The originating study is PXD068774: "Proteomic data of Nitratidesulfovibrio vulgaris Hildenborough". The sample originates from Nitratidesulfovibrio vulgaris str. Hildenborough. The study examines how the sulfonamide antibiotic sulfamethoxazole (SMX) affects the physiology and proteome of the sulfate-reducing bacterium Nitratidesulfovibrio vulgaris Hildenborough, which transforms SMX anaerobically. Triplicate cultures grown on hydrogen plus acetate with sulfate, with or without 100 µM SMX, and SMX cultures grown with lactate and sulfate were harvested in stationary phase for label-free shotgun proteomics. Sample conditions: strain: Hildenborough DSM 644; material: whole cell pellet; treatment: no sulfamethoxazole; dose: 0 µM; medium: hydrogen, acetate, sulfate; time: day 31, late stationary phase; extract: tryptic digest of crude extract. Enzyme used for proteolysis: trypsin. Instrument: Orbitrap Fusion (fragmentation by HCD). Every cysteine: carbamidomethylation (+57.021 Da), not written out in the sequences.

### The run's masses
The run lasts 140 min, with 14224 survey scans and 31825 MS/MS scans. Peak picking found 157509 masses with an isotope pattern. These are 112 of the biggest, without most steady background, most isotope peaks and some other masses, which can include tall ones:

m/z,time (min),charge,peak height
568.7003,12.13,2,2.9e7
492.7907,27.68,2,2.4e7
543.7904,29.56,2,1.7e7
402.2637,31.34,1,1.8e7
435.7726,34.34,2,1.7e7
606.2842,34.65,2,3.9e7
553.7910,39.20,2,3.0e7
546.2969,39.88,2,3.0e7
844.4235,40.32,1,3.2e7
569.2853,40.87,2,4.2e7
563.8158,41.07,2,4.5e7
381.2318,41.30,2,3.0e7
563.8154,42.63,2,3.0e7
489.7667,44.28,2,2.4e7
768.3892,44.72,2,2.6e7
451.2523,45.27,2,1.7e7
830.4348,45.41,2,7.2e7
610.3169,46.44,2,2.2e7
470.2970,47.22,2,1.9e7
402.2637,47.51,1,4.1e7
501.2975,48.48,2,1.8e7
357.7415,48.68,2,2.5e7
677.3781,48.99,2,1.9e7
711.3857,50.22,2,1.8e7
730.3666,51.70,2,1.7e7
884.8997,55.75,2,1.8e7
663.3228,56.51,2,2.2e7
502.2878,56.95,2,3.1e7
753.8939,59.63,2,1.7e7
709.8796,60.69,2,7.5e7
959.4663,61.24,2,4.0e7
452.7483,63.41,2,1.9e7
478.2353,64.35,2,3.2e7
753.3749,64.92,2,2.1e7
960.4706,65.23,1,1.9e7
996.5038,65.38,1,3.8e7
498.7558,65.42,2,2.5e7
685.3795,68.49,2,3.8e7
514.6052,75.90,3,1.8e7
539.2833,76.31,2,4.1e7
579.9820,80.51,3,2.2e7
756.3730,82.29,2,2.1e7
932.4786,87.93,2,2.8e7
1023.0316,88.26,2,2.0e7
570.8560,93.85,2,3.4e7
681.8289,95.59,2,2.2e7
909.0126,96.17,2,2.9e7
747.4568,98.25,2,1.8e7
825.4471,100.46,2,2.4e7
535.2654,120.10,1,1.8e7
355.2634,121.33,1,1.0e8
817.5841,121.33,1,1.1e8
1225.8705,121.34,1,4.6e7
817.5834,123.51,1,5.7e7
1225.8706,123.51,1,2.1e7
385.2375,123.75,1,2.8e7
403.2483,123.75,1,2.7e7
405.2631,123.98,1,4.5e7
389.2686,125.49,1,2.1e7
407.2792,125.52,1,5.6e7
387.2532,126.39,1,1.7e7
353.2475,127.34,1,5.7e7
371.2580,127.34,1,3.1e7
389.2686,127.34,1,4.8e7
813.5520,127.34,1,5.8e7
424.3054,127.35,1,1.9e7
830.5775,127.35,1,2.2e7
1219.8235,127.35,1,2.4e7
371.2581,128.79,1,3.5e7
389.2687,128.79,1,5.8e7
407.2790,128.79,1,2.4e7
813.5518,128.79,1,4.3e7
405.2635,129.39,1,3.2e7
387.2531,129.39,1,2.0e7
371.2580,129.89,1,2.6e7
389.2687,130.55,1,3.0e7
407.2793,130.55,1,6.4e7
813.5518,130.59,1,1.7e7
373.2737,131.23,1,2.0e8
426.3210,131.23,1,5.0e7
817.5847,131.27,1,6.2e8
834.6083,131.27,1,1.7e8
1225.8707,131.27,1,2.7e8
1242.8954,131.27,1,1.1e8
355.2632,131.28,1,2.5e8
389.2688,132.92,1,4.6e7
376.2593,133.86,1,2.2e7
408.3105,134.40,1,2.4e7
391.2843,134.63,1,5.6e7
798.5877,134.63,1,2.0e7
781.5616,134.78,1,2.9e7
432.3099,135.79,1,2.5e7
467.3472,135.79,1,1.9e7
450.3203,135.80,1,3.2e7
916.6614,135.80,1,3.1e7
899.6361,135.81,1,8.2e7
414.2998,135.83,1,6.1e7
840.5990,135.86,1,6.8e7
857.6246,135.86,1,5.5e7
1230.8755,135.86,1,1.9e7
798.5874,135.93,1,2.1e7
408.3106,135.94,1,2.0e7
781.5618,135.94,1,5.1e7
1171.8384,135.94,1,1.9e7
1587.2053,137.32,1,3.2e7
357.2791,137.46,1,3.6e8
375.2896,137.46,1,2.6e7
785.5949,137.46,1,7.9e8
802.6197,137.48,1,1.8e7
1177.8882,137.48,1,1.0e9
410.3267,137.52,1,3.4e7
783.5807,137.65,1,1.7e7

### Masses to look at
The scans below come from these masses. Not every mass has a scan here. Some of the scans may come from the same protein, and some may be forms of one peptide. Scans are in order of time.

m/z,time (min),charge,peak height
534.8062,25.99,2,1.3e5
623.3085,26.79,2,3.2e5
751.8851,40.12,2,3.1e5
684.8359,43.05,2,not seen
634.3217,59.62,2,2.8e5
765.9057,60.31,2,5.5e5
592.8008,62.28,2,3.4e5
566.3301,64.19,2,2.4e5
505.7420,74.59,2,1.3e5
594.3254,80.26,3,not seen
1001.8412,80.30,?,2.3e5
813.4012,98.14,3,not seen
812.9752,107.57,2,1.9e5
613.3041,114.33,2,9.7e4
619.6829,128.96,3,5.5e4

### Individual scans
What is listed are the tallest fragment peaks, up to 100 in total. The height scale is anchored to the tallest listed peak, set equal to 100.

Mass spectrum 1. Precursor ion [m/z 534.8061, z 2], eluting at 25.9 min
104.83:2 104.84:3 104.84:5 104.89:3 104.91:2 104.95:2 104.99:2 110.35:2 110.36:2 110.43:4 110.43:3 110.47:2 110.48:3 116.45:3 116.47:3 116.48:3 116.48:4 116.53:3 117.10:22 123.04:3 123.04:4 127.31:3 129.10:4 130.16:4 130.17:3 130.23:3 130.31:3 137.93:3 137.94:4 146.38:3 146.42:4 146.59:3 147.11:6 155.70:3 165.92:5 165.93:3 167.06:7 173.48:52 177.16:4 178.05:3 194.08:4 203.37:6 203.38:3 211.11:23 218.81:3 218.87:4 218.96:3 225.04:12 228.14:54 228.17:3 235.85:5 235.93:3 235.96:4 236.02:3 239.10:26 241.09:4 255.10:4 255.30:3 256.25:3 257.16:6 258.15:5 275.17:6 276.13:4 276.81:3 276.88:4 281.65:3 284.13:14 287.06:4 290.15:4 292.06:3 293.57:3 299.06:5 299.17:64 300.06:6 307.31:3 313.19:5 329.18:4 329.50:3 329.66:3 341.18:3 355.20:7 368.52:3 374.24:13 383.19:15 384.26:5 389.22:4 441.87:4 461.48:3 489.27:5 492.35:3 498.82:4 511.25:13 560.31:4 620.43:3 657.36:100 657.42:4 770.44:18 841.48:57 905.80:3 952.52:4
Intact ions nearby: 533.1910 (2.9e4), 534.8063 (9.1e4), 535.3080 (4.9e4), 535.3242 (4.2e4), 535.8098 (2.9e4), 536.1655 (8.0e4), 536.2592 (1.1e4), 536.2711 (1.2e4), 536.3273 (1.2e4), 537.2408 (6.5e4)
Potential peptides: {"VQALPADVQK": "confident, 99%"}
Peaks accounted for: y6 = 657.36 | b3 = 299.17 | y8 = 841.48 | b2 = 228.14 | b2-NH3 = 211.11 | y7 = 770.44 | internal PADV = 383.19 | internal PAD = 284.13 | y3 = 374.24 | internal PADVQ = 511.25 | y2 = 275.17 | y1 = 147.11 | y2-H2O = 257.16 | y2-NH3 = 258.15 | y4 = 489.27 | internal QAL = 313.19 | y5 = 560.31 | y6^2 = 329.18 | y1-H2O = 129.10 | y9-NH3 = 952.52

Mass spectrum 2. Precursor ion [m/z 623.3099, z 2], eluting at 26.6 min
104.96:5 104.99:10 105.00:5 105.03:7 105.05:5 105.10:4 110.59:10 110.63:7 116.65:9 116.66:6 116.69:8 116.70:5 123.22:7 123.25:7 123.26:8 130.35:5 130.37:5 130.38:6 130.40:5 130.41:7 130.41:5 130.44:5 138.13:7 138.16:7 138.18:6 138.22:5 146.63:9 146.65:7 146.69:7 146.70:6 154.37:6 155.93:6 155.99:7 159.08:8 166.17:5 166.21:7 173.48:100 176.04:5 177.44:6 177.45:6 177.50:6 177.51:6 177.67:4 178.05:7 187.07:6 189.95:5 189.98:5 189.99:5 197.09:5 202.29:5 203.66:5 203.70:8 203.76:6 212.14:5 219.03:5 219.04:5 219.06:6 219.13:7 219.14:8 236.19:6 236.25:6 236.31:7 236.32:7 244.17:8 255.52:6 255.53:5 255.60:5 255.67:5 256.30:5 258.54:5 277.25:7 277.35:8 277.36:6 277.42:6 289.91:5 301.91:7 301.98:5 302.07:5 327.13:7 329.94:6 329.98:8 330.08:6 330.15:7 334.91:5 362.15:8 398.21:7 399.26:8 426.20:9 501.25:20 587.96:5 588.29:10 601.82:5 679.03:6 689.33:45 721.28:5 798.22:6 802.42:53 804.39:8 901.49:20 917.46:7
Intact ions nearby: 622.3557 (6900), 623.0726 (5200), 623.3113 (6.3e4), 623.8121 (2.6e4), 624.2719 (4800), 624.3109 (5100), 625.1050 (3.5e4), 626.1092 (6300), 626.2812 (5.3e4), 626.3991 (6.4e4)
Potential peptides: {"GEGTVITSPCPK": "confident, 99%"}
Peaks accounted for: y7 = 802.42 | y6 = 689.33 | y8 = 901.49 | y4 = 501.25 | y5 = 588.29 | b5-H2O = 426.20 | a2 = 159.08 | y2 = 244.17 | b4-H2O = 327.13 | b2 = 187.07

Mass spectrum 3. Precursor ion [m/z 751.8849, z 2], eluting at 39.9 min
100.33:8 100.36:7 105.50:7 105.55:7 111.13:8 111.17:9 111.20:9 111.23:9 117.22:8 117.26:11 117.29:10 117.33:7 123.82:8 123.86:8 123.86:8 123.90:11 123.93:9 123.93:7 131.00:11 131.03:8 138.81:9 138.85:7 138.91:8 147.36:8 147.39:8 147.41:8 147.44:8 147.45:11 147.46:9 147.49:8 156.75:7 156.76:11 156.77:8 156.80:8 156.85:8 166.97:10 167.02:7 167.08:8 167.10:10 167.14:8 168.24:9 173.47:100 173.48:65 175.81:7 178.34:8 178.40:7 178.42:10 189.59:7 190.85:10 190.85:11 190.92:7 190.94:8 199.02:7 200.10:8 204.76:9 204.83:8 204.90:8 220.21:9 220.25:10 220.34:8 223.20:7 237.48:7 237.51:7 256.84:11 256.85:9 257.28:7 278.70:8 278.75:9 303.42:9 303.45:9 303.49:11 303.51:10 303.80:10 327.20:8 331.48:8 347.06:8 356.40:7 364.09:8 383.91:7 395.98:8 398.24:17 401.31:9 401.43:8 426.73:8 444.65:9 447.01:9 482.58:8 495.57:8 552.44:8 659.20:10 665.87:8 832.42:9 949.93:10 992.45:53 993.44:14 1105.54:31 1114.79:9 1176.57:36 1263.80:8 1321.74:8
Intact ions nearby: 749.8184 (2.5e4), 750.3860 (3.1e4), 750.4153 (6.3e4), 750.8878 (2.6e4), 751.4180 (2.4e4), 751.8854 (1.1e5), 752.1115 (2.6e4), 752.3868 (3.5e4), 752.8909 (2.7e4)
Potential peptides: {"VVQAICANEELTR": "probable, 90%"}
Peaks accounted for: y8 = 992.45 | y10 = 1176.57 | y9 = 1105.54 | b4 = 398.24 | y7 = 832.42 | b3 = 327.20

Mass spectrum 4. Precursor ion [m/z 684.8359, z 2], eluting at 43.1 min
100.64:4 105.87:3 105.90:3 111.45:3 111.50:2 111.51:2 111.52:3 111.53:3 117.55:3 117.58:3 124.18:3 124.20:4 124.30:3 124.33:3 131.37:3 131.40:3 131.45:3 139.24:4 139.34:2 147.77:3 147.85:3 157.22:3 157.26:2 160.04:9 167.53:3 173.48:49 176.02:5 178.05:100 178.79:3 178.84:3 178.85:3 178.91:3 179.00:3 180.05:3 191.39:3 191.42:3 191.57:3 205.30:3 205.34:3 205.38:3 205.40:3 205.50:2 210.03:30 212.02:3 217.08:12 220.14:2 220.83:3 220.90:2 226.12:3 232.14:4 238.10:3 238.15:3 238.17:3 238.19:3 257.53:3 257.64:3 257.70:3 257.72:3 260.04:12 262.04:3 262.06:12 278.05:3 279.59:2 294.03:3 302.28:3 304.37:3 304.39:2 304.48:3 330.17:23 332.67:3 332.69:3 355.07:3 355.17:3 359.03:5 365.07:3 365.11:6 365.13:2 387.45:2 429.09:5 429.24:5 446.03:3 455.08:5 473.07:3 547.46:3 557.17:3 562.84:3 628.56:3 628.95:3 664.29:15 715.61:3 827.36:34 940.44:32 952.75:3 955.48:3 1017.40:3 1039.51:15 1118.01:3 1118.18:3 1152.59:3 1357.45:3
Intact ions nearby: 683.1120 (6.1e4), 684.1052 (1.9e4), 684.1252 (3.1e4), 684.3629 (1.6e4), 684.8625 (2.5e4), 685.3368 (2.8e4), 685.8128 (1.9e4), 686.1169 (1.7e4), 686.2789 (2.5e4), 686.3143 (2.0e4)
Potential peptides: {"TDIVLYSTEDGR": "confident, 99%"}
Peaks accounted for: y7 = 827.36 | y8 = 940.44 | b3 = 330.17 | y9 = 1039.51 | y6 = 664.29 | b2 = 217.08 | b4 = 429.24 | y2 = 232.14 | y10 = 1152.59

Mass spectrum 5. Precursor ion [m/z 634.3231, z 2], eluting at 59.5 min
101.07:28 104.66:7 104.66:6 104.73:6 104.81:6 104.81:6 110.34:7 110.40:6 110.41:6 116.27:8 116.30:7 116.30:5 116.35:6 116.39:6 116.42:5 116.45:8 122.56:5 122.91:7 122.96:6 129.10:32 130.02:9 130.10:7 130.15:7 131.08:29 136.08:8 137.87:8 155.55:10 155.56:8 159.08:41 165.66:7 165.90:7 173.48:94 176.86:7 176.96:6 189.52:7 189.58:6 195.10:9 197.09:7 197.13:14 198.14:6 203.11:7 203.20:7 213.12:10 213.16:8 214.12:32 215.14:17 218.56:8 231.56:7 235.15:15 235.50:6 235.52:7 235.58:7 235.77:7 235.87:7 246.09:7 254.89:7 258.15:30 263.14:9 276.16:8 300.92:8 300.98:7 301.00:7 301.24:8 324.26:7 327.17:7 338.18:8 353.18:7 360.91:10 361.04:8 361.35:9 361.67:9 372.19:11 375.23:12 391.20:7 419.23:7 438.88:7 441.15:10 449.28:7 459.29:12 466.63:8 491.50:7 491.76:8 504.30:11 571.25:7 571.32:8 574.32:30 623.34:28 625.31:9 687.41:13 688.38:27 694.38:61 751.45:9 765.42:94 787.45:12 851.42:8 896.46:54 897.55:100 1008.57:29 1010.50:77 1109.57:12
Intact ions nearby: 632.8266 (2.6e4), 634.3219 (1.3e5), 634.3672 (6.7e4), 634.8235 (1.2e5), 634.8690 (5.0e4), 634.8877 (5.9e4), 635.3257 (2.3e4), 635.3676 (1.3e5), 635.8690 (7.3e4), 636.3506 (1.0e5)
Potential peptides: {"SAVNMAATFVEK": "confident, 99%"}
Peaks accounted for: y7 = 765.42 | y9 = 1010.50 | y6 = 694.38 | y8 = 896.46 | b2 = 159.08 | y1-H2O = 129.10 | b3 = 258.15 | a2 = 131.08 | y5 = 623.34 | y10 = 1109.57 | y3 = 375.23 | b4 = 372.19 | prec-H2O^2 = 625.31 | y2 = 276.16 | internal ATFV = 419.23 | internal AATF = 391.20

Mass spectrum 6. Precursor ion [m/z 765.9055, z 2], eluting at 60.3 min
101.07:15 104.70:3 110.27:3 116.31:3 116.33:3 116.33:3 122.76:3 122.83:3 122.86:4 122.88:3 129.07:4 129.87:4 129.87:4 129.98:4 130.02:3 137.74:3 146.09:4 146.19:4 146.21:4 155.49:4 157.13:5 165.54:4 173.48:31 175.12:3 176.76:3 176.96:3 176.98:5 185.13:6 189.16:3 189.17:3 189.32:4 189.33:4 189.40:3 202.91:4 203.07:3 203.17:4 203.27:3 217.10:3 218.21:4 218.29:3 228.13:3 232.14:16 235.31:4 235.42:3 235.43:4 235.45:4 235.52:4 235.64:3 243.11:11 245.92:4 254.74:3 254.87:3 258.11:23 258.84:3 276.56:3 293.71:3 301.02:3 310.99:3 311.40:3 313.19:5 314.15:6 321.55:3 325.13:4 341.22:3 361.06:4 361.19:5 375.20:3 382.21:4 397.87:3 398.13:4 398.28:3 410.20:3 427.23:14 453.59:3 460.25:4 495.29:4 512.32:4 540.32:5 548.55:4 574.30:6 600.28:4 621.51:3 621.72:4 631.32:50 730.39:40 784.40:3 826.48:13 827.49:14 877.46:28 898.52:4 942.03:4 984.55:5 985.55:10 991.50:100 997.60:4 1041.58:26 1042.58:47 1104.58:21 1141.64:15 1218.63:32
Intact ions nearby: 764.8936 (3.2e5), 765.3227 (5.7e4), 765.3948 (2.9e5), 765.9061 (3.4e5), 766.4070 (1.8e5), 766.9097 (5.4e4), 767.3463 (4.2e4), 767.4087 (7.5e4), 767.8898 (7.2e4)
Potential peptides: {"LAQNINFVGNVEGR": "confident, 99%"}
Peaks accounted for: y9 = 991.50 | y6 = 631.32 | y7 = 730.39 | y11 = 1218.63 | y8 = 877.46 | y10 = 1104.58 | y2 = 232.14 | Imm-Q = 101.07 | b4 = 427.23 | internal QN = 243.11 | y5 = 574.30 | b2 = 185.13 | internal AQN = 314.15 | y3 = 361.19 | b3 = 313.19 | a2 = 157.13 | b5 = 540.32 | a5 = 512.32 | y4 = 460.25 | b7-NH3 = 784.40 | b4-NH3 = 410.20 | y1 = 175.12 | internal INF = 375.20 | internal NI = 228.13
Likely co-fragmented peptide: AGEMVGSAPLALEGAR (2+, m/z 764.89): b2 = 129.07 | b3 = 258.11 | y8 = 826.48 | y10 = 984.55 | y11 = 1041.58

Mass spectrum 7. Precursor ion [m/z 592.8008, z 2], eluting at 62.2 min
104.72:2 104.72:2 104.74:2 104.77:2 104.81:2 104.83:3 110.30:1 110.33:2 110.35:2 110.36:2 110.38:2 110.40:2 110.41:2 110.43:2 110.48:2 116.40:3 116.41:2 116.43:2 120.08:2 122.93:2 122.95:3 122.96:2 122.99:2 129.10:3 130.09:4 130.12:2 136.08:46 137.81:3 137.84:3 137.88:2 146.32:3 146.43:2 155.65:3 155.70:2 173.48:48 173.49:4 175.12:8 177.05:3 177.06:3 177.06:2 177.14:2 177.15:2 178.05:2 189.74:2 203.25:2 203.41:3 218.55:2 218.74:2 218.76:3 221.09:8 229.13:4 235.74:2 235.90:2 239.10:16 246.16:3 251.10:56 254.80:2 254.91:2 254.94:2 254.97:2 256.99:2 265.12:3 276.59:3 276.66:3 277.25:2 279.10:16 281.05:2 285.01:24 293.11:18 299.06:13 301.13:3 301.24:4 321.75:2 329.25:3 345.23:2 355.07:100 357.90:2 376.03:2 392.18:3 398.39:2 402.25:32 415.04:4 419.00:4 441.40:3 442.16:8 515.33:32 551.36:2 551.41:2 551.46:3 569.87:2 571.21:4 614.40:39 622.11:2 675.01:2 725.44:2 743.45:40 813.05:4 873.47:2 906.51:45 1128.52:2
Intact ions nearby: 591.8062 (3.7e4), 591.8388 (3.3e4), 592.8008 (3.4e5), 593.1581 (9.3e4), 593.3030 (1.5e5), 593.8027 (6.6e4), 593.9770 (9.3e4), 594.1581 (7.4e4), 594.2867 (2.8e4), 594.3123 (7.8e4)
Potential peptides: {"DYYEVLGVAR": "confident, 99%"}
Peaks accounted for: a2 = 251.10 | Imm-Y = 136.08 | y8 = 906.51 | y7 = 743.45 | y6 = 614.40 | y5 = 515.33 | y4 = 402.25 | internal YE = 293.11 | b2 = 279.10 | y1 = 175.12 | b3 = 442.16 | y2-NH3 = 229.13 | b4 = 571.21 | internal YEV = 392.18 | y2 = 246.16 | internal YE-CO = 265.12 | y3 = 345.23 | y7-H2O = 725.44

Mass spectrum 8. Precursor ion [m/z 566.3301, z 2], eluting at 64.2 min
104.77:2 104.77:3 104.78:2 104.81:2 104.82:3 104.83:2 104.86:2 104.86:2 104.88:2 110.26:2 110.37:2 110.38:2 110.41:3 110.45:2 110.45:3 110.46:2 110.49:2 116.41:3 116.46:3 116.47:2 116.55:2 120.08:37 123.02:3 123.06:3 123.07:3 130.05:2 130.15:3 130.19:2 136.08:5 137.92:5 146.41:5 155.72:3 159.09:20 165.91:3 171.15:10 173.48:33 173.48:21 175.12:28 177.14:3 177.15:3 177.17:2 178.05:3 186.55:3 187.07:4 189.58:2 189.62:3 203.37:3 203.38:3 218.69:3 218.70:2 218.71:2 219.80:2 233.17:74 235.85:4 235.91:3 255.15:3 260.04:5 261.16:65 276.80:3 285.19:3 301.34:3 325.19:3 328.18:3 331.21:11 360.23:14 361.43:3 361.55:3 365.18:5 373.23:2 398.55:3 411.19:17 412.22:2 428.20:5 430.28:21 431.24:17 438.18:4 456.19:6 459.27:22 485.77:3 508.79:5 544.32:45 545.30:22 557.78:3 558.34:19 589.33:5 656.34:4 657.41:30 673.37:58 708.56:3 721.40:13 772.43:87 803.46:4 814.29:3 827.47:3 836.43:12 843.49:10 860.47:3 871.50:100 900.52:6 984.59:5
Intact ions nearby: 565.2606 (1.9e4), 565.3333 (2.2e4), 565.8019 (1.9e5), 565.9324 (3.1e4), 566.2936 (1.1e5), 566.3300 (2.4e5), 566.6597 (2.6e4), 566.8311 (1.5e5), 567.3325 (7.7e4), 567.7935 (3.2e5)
Potential peptides: {"FLVVQDAALR": "confident, 99%"}
Peaks accounted for: y8 = 871.50 | y7 = 772.43 | a2 = 233.17 | b2 = 261.16 | y6 = 673.37 | Imm-F = 120.08 | y1 = 175.12 | y5 = 545.30 | y4 = 430.28 | b3 = 360.23 | y9 = 984.59 | y6-NH3 = 656.34 | y6-H2O^2 = 328.18
Likely co-fragmented peptide: EGTWLINAAR (2+, m/z 565.80): b2 = 187.07 | y4 = 431.24 | y5 = 544.32 | y6 = 657.41 | y7 = 843.49

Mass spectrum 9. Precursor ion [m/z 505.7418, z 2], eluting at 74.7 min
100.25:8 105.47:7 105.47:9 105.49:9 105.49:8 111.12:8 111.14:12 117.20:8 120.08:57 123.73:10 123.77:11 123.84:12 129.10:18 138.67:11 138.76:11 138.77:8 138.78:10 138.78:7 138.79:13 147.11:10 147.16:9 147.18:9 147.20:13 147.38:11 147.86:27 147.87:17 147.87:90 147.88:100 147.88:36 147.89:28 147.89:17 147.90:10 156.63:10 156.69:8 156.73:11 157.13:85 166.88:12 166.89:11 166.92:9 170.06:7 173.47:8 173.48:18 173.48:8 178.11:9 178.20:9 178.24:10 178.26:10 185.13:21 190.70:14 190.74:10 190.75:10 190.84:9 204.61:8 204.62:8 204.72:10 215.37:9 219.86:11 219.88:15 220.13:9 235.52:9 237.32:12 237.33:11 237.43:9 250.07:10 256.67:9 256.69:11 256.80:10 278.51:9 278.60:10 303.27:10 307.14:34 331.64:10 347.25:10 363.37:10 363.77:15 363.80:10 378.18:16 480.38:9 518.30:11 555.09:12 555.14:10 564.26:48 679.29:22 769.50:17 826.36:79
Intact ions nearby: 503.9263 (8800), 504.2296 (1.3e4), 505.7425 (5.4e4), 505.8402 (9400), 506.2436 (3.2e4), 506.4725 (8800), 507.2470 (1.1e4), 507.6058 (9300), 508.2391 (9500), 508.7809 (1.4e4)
Potential peptides: {"ALFDWACK": "confident, 99%"}
Peaks accounted for: a2 = 157.13 | y6 = 826.36 | Imm-F = 120.08 | y4 = 564.26 | y2 = 307.14 | y5 = 679.29 | b2 = 185.13 | y1-H2O = 129.10 | y3 = 378.18 | y1 = 147.11

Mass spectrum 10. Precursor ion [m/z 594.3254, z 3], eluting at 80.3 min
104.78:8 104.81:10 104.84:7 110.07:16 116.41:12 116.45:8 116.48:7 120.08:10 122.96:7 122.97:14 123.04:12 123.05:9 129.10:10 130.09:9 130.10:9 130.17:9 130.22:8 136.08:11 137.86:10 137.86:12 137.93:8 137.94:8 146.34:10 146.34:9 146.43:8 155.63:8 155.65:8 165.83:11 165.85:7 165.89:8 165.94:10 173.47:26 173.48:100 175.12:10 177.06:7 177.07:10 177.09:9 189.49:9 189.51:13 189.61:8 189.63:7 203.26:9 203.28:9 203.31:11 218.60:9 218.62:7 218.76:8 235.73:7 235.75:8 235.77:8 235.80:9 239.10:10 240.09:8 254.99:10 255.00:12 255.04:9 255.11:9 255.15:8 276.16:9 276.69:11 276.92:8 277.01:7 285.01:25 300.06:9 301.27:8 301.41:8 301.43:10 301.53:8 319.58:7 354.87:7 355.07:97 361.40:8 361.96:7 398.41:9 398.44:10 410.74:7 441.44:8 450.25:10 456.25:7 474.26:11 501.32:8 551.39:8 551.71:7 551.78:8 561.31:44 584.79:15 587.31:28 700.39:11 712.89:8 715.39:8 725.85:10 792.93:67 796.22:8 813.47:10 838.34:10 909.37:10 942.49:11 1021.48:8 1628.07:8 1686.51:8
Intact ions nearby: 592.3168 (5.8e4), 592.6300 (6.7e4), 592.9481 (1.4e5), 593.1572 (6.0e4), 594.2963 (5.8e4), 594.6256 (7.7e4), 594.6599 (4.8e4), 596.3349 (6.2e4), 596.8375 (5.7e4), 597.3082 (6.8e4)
Potential peptides: {"VPGVERPALASVMPTEK": "unlikely, 35%", "something unlisted": "likely, 65%"}
Peaks accounted for: y15^2 = 792.93 | y16^3 = 561.31 | y4 = 474.26 | y1-H2O = 129.10 | y2 = 276.16 | y4-H2O = 456.25

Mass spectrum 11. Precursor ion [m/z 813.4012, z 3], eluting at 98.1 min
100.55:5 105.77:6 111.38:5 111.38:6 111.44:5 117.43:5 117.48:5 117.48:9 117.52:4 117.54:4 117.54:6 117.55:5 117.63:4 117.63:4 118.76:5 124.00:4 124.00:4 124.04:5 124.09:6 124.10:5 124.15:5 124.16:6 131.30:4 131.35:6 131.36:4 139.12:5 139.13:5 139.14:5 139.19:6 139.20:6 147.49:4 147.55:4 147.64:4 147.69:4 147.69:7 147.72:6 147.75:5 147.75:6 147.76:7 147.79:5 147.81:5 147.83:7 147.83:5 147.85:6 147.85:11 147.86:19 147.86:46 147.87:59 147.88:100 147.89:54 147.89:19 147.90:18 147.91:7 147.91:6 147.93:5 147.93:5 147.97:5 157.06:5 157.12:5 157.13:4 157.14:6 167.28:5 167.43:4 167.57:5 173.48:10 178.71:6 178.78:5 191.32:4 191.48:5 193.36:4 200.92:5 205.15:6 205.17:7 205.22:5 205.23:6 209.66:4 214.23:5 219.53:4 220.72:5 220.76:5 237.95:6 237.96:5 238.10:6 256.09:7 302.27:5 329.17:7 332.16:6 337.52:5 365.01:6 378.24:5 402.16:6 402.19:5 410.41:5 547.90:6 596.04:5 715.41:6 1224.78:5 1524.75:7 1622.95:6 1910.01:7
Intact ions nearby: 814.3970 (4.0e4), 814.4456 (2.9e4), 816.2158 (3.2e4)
Potential peptides: no peptide assigned

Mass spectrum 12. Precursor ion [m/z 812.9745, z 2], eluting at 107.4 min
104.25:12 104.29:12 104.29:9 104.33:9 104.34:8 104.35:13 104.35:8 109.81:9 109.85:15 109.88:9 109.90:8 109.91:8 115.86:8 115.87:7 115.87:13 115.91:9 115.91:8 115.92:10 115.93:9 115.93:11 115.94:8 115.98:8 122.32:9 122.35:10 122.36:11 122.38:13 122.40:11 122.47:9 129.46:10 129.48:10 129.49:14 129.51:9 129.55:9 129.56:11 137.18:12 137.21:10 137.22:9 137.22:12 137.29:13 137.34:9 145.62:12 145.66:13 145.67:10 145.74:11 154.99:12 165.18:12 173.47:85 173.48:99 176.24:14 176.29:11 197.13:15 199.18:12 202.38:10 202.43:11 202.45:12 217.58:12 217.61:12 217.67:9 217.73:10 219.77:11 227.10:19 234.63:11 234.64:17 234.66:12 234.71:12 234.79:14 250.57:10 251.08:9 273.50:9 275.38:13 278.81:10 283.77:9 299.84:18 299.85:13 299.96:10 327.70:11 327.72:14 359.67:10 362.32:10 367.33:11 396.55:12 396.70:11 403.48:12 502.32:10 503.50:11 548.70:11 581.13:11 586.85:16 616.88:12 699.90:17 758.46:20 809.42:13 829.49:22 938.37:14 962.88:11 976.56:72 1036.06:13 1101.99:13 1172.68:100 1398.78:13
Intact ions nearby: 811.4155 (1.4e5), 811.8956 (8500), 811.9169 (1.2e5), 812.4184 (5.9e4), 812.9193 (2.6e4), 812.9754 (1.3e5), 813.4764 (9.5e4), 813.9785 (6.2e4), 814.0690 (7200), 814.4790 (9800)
Potential peptides: {"IIPEPVFATILQAGR": "probable, 90%"}
Peaks accounted for: y11 = 1172.68 | y9 = 976.56 | y8 = 829.49 | y7 = 758.46 | y13^2 = 699.90 | y11^2 = 586.85 | y13 = 1398.78 | a2 = 199.18

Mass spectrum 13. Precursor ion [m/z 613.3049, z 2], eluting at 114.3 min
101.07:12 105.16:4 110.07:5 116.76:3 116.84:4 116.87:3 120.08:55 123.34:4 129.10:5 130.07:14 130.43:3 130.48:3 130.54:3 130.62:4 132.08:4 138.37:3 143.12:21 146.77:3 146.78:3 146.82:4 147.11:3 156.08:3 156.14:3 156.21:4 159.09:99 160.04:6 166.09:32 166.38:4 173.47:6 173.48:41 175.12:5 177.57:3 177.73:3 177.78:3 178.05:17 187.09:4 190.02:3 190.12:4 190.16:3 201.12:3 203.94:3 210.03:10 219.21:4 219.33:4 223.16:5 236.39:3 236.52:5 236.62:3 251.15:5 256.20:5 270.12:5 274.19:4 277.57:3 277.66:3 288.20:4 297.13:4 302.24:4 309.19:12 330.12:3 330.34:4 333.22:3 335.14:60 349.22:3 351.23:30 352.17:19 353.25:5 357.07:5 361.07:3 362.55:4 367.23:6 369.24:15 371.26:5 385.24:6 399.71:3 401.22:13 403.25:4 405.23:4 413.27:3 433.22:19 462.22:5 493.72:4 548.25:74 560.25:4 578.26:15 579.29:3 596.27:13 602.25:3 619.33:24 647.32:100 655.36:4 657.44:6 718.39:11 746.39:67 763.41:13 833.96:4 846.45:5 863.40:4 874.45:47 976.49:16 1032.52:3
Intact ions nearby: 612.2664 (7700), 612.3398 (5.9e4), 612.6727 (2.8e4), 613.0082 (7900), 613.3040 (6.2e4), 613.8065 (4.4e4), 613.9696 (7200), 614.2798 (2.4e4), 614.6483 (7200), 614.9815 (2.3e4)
Potential peptides: {"(pyro)-QALHDVVQWF": "confident, 98%"}
Peaks accounted for: b6 = 647.32 | Imm-W = 159.09 | b5 = 548.25 | b7 = 746.39 | Imm-F = 120.08 | b8 = 874.45 | y1 = 166.09 | a6 = 619.33 | b4 = 433.22 | y2 = 352.17 | Imm-Q = 101.07 | a7 = 718.39 | Imm-H = 110.07 | internal LH = 251.15 | y3-H2O = 462.22 | a8 = 846.45 | internal LH-CO = 223.16 | a4 = 405.23 | y4 = 579.29

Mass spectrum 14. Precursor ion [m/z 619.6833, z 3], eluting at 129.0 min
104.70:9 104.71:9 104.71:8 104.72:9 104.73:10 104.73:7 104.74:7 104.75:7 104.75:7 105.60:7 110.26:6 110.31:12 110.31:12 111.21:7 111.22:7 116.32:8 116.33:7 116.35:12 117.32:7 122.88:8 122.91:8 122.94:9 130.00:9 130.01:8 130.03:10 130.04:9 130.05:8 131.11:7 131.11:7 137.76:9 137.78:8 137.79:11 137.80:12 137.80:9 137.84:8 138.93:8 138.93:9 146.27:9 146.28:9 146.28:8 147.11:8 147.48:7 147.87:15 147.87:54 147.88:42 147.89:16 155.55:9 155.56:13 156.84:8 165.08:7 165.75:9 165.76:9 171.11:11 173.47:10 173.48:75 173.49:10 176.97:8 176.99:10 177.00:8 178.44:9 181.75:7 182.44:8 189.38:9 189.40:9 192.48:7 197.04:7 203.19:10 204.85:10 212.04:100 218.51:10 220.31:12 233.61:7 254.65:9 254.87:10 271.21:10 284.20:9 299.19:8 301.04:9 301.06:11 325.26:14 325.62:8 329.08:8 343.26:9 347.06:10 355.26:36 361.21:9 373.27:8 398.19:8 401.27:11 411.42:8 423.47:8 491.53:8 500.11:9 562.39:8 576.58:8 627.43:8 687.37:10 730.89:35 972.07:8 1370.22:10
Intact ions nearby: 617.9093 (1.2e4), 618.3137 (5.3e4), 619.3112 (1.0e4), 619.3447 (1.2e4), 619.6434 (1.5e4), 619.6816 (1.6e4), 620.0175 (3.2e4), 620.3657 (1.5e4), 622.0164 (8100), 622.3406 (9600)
Potential peptides: {"IGLLSIGEEEGKGNTLVK": "probable, 90%"}
Peaks accounted for: y14^2 = 730.89 | b2 = 171.11 | y13^2 = 687.37 | b3 = 284.20 | y1 = 147.11

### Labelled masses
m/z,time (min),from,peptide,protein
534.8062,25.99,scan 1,VQALPADVQK,Nitroreductase family protein (Q726H2)
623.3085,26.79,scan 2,GEGTVITSPCPK,dnaJ
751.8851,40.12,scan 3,VVQAICANEELTR,plsX
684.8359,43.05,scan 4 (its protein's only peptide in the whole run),TDIVLYSTEDGR,Uncharacterized protein (Q72BC8) (rests on one peptide)
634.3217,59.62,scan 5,SAVNMAATFVEK,plsX
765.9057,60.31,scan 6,LAQNINFVGNVEGR,plsX
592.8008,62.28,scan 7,DYYEVLGVAR,dnaJ
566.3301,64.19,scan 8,FLVVQDAALR,Nitroreductase family protein (Q726H2)
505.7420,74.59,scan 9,ALFDWACK,Nitroreductase family protein (Q726H2)
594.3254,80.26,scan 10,VPGVERPALASVMPTEK (only a guess),"plsX, if the peptide is right"
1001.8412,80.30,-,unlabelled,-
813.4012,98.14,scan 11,unlabelled,-
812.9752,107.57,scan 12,IIPEPVFATILQAGR,Nitroreductase family protein (Q726H2)
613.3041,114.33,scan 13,(pyro)-QALHDVVQWF,Nitroreductase family protein (Q726H2)
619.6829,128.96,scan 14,IGLLSIGEEEGKGNTLVK,plsX

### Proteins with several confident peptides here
- Scans 1, 8, 9, 12 and 13: 5 peptides of Nitroreductase family protein (DVU_3136, Q726H2). These scans cover residues 23-37, 50-59, 104-113, 135-142 and 209-218 of its 218 residues.
- Scans 2 and 7: 2 peptides of Chaperone protein DnaJ (dnaJ, Q725M6). These scans cover residues 5-14 and 194-205 of its 376 residues.
- Scans 3, 5, 6 and 14: 4 peptides of Phosphate acyltransferase (plsX, Q72CS5). These scans cover residues 177-194, 202-215, 309-320 and 326-338 of its 345 residues. Scan 10 may belong here too.